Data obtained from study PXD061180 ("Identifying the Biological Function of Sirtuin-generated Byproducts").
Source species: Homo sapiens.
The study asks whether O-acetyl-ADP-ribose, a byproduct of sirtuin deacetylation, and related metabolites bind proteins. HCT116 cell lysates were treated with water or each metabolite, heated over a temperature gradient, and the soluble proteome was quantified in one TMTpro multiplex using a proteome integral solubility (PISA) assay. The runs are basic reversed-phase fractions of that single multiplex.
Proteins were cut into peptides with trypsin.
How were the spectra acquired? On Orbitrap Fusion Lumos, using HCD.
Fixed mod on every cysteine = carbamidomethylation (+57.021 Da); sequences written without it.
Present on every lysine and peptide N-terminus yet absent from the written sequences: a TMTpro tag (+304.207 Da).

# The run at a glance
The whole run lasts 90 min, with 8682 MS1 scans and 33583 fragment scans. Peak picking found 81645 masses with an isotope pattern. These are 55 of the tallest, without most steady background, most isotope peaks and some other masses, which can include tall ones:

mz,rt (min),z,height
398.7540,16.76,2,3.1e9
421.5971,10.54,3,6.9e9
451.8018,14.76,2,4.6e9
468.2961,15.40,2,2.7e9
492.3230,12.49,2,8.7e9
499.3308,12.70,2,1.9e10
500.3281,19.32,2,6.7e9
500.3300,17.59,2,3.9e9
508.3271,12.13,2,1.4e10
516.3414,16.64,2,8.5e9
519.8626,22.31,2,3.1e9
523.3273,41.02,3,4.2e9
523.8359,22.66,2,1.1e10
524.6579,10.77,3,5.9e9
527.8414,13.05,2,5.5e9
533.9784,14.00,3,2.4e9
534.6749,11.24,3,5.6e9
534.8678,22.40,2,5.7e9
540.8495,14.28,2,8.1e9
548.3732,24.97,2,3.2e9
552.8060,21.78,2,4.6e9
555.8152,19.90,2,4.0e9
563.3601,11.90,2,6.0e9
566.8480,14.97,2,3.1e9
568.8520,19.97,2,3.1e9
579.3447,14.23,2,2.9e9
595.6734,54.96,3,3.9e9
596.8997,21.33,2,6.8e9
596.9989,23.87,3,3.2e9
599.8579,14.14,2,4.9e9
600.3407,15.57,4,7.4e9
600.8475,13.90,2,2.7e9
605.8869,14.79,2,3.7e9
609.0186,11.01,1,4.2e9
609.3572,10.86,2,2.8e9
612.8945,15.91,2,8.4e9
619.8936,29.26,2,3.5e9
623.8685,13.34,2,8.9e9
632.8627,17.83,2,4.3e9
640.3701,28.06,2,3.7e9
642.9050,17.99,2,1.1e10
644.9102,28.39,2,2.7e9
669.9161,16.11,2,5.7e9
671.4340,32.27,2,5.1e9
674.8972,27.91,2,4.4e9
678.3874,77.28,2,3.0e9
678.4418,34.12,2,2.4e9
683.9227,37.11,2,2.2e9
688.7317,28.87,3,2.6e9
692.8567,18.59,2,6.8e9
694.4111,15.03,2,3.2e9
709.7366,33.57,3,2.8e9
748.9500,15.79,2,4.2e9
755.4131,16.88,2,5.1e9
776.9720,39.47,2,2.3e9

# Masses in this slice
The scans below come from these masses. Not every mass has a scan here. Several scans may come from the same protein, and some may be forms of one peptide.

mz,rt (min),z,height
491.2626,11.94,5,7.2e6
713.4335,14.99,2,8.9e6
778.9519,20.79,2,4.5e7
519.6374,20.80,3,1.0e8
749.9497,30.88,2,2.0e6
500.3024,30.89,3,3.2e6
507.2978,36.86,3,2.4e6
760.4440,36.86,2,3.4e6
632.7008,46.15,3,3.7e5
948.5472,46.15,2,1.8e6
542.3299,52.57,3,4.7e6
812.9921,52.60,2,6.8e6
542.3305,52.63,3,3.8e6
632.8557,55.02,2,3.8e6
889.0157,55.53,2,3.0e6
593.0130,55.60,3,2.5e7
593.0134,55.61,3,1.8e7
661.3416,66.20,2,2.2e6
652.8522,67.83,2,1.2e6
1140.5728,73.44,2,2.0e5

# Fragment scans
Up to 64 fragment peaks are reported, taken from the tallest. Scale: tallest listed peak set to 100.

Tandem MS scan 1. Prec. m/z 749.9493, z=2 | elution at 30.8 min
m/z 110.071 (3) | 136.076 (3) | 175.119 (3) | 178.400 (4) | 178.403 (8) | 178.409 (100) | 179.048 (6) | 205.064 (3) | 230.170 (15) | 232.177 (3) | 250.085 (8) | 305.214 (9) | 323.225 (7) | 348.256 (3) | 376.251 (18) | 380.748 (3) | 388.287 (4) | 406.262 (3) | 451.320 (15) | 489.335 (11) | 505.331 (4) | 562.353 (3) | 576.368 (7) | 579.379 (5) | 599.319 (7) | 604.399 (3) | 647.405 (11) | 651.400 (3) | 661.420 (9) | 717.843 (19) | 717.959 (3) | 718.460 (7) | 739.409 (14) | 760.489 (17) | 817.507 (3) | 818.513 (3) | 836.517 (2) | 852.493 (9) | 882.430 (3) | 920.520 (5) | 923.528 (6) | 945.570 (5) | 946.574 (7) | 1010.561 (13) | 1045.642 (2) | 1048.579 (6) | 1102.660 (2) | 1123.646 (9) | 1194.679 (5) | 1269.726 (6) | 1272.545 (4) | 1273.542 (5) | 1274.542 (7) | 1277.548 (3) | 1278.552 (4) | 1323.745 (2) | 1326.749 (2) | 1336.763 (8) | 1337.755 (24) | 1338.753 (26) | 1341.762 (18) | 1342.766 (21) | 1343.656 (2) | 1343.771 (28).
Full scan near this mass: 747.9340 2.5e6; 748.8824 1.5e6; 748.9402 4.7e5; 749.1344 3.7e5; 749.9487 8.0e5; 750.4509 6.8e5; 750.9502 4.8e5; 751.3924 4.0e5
Suggested sequence: AISALCQK
Reliability: 0.99
From: Coatomer subunit gamma-1 (COPG1, Q9Y678) (or a close relative)
Interpreted peaks:
mz,ion
451.320,y1
579.379,y2
739.409,y3
852.493,y4
923.528,y5
1010.561,y6
1123.646,y7
376.251,b1
489.335,b2
576.368,b3
647.405,b4
760.489,b5
920.520,b6
1048.579,b7
562.353,y2-NH3
348.256,a1
305.214,whole tag

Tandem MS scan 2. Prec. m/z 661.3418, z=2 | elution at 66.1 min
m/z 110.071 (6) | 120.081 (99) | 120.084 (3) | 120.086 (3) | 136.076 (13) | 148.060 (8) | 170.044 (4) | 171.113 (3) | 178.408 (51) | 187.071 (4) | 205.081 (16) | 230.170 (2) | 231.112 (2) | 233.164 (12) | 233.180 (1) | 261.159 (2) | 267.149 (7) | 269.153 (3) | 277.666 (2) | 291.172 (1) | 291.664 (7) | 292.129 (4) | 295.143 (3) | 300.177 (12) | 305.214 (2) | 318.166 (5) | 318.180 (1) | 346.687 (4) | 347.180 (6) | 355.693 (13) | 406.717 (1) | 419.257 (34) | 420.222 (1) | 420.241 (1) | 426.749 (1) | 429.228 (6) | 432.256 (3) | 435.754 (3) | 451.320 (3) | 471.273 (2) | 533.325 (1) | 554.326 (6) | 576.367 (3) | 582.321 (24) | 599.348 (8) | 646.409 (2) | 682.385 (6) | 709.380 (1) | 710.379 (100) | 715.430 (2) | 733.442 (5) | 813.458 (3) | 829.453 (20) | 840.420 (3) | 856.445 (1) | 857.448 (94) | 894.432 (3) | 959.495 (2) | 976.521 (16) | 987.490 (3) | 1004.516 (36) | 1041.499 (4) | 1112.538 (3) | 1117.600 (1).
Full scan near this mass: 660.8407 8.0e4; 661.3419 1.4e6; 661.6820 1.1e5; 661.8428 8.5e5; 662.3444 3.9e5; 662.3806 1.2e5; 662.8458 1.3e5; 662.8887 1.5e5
Suggested sequence: NYQFFIGE
Reliability: 0.99
From: Translationally-controlled tumor protein (TPT1, P13693)
Interpreted peaks:
mz,ion
148.060,y1
205.081,y2
318.166,y3
419.257,b1
582.321,b2
710.379,b3
857.448,b4
1004.516,b5
1117.600,b6
187.071,y2-H2O
840.420,b4-NH3
987.490,b5-NH3
554.326,a2
682.385,a3
829.453,a4
976.521,a5
171.113,int. IG
233.164,int. FI-CO
261.159,int. FI
267.149,int. FF-CO
292.129,int. YQ
295.143,int. FF
318.180,int. FIG
120.081,F immonium
136.076,Y immonium
305.214,whole tag

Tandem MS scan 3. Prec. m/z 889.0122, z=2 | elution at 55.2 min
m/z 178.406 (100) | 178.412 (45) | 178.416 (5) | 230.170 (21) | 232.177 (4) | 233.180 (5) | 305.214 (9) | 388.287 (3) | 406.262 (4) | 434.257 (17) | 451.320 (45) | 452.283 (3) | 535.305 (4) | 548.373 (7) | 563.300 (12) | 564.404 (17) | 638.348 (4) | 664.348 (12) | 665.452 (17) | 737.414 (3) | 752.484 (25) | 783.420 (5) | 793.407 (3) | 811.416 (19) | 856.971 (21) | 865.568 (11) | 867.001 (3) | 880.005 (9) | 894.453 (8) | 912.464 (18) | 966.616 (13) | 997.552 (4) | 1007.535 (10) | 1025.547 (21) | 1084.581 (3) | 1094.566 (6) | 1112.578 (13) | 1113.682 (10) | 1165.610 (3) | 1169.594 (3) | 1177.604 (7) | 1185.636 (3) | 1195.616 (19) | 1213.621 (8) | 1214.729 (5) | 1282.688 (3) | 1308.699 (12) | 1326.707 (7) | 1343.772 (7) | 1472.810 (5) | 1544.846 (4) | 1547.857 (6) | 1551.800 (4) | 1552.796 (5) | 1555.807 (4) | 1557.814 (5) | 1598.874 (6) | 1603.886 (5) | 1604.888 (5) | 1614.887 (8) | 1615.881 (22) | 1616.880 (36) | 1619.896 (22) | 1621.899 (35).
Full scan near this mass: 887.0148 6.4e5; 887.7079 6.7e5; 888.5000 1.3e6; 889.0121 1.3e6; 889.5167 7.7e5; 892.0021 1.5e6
Suggested sequence: EETFTLSTIK
Reliability: 0.99
From: Coatomer subunit gamma-1 (COPG1, Q9Y678)
Interpreted peaks:
mz,ion
451.320,y1
564.404,y2
665.452,y3
752.484,y4
865.568,y5
966.616,y6
1113.682,y7
1214.729,y8
1343.772,y9
434.257,b1
563.300,b2
664.348,b3
811.416,b4
912.464,b5
1025.547,b6
1112.578,b7
1213.621,b8
1326.707,b9
793.407,b4-H2O
894.453,b5-H2O
1007.535,b6-H2O
1094.566,b7-H2O
1195.616,b8-H2O
1308.699,b9-H2O
406.262,a1
535.305,a2
783.420,a4
997.552,a6
1084.581,a7
1185.636,a8
880.005,precursor-H2O++
305.214,whole tag

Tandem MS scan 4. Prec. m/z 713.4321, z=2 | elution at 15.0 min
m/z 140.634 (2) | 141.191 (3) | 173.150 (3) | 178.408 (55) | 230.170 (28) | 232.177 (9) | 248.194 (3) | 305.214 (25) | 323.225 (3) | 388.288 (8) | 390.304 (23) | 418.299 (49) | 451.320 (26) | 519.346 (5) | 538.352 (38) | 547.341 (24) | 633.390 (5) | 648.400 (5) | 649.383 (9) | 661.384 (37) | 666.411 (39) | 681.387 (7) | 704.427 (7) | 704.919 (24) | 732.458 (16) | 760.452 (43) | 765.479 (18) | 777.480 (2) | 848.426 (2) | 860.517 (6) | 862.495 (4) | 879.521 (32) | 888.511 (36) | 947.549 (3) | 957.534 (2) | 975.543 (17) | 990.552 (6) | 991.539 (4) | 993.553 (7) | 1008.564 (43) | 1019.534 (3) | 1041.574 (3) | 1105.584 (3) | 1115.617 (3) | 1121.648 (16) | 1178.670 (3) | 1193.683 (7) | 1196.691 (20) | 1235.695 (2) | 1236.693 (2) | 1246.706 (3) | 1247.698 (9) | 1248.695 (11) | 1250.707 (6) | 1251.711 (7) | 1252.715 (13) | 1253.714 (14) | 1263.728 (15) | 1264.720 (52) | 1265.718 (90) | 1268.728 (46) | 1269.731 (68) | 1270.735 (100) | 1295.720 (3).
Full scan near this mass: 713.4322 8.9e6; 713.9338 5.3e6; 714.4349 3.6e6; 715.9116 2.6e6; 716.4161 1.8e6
Suggested sequence: IENVQSK
Reliability: 0.99
From: Protein furry homolog-like (FRYL, O94915)
Interpreted peaks:
mz,ion
451.320,y1
538.352,y2
666.411,y3
765.479,y4
879.521,y5
1008.564,y6
418.299,b1
547.341,b2
661.384,b3
760.452,b4
888.511,b5
975.543,b6
648.400,y3-H2O
649.383,y3-NH3
862.495,y5-NH3
990.552,y6-H2O
991.539,y6-NH3
957.534,b6-H2O
390.304,a1
519.346,a2
633.390,a3
732.458,a4
860.517,a5
947.549,a6
704.427,precursor-H2O++
704.919,precursor-NH3++
305.214,whole tag

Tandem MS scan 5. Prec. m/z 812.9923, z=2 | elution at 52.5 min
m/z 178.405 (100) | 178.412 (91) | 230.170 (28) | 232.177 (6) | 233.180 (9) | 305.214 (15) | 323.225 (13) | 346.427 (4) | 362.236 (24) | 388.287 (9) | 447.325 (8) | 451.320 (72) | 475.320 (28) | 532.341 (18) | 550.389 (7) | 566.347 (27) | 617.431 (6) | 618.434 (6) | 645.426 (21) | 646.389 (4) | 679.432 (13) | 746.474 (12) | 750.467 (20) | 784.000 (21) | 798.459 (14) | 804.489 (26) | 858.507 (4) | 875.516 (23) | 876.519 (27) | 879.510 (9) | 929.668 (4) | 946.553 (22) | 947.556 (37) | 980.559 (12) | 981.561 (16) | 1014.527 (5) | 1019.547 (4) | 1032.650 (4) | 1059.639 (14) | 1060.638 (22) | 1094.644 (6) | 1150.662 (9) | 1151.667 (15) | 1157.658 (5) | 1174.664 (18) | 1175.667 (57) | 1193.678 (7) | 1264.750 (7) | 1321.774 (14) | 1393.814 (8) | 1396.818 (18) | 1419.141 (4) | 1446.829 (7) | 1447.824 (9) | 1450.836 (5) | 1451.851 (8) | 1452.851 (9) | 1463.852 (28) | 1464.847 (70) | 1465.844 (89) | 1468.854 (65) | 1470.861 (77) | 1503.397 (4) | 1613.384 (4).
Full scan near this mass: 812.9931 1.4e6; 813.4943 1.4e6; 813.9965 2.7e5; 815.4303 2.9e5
Suggested sequence: GLGLTEAIDK
Reliability: 0.99
From: Serpin H1 (SERPINH1, P50454)
Interpreted peaks:
mz,ion
451.320,y1
566.347,y2
679.432,y3
750.467,y4
879.510,y5
980.559,y6
1150.662,y8
362.236,b1
475.320,b2
532.341,b3
645.426,b4
746.474,b5
875.516,b6
946.553,b7
1059.639,b8
1174.664,b9
447.325,a2
617.431,a4
305.214,whole tag

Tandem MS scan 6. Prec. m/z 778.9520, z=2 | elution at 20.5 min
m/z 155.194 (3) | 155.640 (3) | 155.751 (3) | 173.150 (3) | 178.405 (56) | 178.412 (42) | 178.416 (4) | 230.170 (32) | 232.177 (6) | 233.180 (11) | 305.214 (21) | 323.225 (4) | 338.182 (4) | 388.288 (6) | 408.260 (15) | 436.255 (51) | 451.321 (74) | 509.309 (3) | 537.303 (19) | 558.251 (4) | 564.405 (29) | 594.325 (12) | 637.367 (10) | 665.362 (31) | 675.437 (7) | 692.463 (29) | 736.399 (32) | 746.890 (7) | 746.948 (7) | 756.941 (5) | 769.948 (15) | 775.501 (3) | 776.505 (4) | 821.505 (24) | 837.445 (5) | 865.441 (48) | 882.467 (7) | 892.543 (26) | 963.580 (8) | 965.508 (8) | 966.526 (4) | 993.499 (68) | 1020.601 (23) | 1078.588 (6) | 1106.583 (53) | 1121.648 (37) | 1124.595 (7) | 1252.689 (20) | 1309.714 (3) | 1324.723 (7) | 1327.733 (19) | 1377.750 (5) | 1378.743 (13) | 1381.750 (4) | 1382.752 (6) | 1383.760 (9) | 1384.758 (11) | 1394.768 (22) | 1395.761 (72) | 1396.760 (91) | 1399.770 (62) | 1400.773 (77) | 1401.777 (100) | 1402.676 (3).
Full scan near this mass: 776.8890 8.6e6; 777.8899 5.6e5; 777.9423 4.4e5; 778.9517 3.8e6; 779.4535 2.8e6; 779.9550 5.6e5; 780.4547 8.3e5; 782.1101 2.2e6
Suggested sequence: MTGAAEQIK
Reliability: 0.99
From: Translationally-controlled tumor protein (TPT1, P13693) (or a close relative)
Interpreted peaks:
mz,ion
451.321,y1
564.405,y2
692.463,y3
821.505,y4
892.543,y5
963.580,y6
1020.601,y7
1121.648,y8
436.255,b1
537.303,b2
594.325,b3
665.362,b4
736.399,b5
865.441,b6
993.499,b7
1106.583,b8
675.437,y3-NH3
408.260,a1
509.309,a2
637.367,a4
837.445,a6
965.508,a7
1078.588,a8
769.948,precursor-H2O++
305.214,whole tag

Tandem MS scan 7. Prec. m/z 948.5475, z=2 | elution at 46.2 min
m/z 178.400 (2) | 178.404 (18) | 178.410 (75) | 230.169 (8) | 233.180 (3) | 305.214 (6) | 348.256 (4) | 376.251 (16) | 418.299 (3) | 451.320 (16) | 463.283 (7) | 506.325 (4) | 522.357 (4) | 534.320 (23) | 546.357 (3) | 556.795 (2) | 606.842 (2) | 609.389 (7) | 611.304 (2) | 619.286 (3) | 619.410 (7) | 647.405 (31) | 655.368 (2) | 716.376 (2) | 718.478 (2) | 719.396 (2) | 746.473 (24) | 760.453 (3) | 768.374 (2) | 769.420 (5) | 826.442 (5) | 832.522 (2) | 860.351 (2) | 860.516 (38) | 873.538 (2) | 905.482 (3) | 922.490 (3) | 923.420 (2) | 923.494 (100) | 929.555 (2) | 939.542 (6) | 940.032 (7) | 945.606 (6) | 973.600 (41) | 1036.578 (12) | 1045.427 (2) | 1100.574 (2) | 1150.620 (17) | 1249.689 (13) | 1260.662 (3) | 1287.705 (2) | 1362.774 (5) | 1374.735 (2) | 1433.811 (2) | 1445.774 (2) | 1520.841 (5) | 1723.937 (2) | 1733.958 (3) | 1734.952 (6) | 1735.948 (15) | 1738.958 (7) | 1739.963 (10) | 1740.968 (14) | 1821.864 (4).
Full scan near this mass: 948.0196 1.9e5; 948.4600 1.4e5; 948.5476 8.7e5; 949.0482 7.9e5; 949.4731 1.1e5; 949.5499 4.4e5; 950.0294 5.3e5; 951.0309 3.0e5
Suggested sequence: ASAIVNLPGCSAK
Reliability: 0.99
From: Coatomer subunit gamma-1 (COPG1, Q9Y678)
Interpreted peaks:
mz,ion
451.320,y1
522.357,y2
609.389,y3
769.420,y4
826.442,y5
923.494,y6
1036.578,y7
1150.620,y8
1249.689,y9
1362.774,y10
1433.811,y11
1520.841,y12
376.251,b1
463.283,b2
534.320,b3
647.405,b4
746.473,b5
860.516,b6
973.600,b7
1287.705,b10
1374.735,b11
1445.774,b12
905.482,y6-H2O
348.256,a1
506.325,a3
619.410,a4
718.478,a5
832.522,a6
945.606,a7
939.542,precursor-H2O++
940.032,precursor-NH3++
305.214,whole tag

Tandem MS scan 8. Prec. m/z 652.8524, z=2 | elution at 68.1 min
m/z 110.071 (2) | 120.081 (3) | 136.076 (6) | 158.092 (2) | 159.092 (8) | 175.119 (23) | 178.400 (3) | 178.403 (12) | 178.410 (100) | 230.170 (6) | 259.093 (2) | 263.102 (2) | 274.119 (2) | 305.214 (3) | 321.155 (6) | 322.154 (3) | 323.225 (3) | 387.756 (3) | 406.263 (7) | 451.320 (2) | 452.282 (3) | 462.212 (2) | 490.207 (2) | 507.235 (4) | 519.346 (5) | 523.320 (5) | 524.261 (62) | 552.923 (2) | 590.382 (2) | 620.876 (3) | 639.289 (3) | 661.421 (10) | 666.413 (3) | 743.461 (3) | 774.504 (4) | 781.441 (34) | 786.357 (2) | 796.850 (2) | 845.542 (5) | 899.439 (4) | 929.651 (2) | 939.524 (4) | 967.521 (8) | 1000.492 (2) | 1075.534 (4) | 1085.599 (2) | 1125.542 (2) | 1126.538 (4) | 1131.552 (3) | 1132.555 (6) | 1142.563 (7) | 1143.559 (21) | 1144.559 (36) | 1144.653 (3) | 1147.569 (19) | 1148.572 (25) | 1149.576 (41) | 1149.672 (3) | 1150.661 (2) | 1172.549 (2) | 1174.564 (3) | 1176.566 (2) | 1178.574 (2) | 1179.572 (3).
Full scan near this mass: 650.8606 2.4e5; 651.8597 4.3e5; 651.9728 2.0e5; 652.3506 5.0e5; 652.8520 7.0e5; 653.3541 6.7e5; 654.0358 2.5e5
Suggested sequence: TLFDWYR
Reliability: 0.99
From: Protein furry homolog-like (FRYL, O94915)
Interpreted peaks:
mz,ion
175.119,y1
524.261,y3
639.289,y4
786.357,y5
899.439,y6
406.263,b1
519.346,b2
666.413,b3
781.441,b4
967.521,b5
158.092,y1-NH3
321.155,y2-NH3
507.235,y3-NH3
939.524,a5
120.081,F immonium
136.076,Y immonium
159.092,W immonium
305.214,whole tag

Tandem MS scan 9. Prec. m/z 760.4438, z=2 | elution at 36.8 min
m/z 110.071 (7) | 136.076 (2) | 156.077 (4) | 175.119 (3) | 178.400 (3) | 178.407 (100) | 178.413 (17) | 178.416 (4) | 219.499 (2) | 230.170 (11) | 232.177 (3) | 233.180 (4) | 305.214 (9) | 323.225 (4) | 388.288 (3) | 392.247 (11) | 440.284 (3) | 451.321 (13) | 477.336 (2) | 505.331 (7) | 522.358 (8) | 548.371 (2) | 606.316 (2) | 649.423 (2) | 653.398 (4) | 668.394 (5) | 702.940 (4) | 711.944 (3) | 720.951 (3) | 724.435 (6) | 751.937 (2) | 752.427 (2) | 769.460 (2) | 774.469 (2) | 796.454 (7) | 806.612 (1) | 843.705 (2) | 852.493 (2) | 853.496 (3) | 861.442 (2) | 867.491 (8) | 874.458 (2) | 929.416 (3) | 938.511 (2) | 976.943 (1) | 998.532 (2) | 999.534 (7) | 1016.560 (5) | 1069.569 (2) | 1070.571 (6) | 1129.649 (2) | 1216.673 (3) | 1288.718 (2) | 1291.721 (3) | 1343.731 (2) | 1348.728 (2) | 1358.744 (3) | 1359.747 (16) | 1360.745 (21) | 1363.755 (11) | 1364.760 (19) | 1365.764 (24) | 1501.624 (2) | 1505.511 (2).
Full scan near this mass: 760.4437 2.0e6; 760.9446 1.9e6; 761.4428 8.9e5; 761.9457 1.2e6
Suggested sequence: SLYQAMAK
Reliability: 0.99
From: Serpin H1 (SERPINH1, P50454)
Interpreted peaks:
mz,ion
451.321,y1
522.358,y2
653.398,y3
724.435,y4
852.493,y5
392.247,b1
505.331,b2
668.394,b3
796.454,b4
867.491,b5
998.532,b6
1069.569,b7
477.336,a2
751.937,precursor-NH3++
136.076,Y immonium
305.214,whole tag

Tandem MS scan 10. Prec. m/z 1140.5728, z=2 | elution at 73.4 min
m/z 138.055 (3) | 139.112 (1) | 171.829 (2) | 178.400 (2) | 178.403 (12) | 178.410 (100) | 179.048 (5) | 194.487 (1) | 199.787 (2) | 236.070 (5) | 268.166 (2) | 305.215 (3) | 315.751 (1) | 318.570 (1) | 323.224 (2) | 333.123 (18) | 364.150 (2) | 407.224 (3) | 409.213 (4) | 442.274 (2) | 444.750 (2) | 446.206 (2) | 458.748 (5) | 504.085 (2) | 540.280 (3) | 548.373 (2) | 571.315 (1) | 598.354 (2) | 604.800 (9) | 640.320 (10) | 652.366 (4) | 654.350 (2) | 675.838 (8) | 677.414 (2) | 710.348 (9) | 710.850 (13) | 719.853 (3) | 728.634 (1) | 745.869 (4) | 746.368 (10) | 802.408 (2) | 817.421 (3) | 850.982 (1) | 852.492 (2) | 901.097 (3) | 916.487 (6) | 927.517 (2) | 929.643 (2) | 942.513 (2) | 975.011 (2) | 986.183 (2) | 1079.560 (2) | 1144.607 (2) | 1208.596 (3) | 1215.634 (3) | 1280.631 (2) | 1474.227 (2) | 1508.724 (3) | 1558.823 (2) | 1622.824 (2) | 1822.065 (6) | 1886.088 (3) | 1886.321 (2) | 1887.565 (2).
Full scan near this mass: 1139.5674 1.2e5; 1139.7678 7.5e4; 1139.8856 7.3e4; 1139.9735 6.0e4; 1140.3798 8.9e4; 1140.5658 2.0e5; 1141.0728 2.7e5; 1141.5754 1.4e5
Suggested sequence: HEM[Oxidation]VVYEAASAIVNLPGC
Reliability: 0.99
From: Coatomer subunit gamma-1 (COPG1, Q9Y678)
Interpreted peaks:
mz,ion
179.048,y1
236.070,y2
333.123,y3
446.206,y4
442.274,b1
571.315,b2
817.421,b4
916.487,b5
1079.560,b6
1208.596,b7
675.838,b9++
1508.724,b11
654.350,b3-CH4SO
852.492,b5-CH4SO
1215.634,b8-CH4SO
710.348,b10-H2O++
745.869,b11-H2O++
802.408,b12-H2O++
268.166,int. LPG
364.150,int. YEA
305.215,whole tag
710.850,b10-H2O++ isotope

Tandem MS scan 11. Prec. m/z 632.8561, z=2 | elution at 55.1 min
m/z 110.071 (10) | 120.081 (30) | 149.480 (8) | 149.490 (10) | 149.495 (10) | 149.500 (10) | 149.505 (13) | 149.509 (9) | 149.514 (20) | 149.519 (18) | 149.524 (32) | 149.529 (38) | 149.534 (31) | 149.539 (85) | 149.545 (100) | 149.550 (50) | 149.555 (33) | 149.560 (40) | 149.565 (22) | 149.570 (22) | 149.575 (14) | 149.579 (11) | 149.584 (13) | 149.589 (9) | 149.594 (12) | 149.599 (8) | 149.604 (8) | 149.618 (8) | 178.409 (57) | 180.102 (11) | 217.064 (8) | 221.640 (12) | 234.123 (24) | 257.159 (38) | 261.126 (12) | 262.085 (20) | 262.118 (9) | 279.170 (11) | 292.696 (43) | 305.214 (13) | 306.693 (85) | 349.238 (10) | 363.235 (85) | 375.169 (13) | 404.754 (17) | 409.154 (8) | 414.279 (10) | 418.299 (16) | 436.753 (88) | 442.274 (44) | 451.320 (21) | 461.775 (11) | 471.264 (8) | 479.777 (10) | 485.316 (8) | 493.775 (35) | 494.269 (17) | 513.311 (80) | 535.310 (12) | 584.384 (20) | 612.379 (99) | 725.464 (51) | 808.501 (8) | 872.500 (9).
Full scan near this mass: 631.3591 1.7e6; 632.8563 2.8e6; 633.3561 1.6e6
Suggested sequence: HAVLM[Oxidation]NFL
Reliability: 0.98
From: Coatomer subunit gamma-1 (COPG1, Q9Y678)
Interpreted peaks:
mz,ion
279.170,y2
442.274,b1
513.311,b2
612.379,b3
725.464,b4
363.235,b4++
872.500,b5
436.753,b5++
493.775,b6++
808.501,b5-CH4SO
414.279,a1
485.316,a2
584.384,a3
375.169,int. LM[Oxidation]N
409.154,int. M[Oxidation]NF
110.071,H immonium
120.081,F immonium
305.214,whole tag

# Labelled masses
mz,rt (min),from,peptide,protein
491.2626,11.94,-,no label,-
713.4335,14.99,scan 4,IENVQSK,FRYL
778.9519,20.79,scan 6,MTGAAEQIK,TPT1 (or a close relative)
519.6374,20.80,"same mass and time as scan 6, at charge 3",MTGAAEQIK,TPT1 (or a close relative)
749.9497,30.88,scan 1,AISALCQK,COPG1 (or a close relative)
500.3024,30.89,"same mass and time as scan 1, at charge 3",AISALCQK,COPG1 (or a close relative)
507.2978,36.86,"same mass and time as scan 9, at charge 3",SLYQAMAK,SERPINH1
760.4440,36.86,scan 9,SLYQAMAK,SERPINH1
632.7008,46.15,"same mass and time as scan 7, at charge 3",ASAIVNLPGCSAK,COPG1
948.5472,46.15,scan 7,ASAIVNLPGCSAK,COPG1
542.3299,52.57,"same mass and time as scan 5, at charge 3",GLGLTEAIDK,SERPINH1
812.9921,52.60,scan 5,GLGLTEAIDK,SERPINH1
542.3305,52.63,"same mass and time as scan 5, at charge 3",GLGLTEAIDK,SERPINH1
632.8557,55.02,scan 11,HAVLM[Oxidation]NFL,COPG1
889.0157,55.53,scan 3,EETFTLSTIK,COPG1
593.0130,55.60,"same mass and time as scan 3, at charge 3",EETFTLSTIK,COPG1
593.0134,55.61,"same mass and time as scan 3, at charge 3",EETFTLSTIK,COPG1
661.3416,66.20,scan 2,NYQFFIGE,TPT1
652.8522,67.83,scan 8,TLFDWYR,FRYL
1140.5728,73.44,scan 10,HEM[Oxidation]VVYEAASAIVNLPGC,COPG1

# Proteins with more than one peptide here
- Scans 1, 3, 7, 10 and 11: 5 peptides of Coatomer subunit gamma-1 (COPG1, Q9Y678). These scans cover residues 263-283, 382-389, 394-401 and 786-795 of its 874 residues. 1 of the peptides could also come from a close relative.
- Scans 2 and 6: 2 peptides of Translationally-controlled tumor protein (TPT1, P13693). These scans cover residues 115-123 and 131-138 of its 172 residues. 1 of the peptides could also come from a close relative.
- Scans 4 and 8: 2 peptides of Protein furry homolog-like (FRYL, O94915). These scans cover residues 77-83 and 2044-2050 of its 3013 residues.
- Scans 5 and 9: 2 peptides of Serpin H1 (SERPINH1, P50454). These scans cover residues 53-60 and 323-332 of its 418 residues.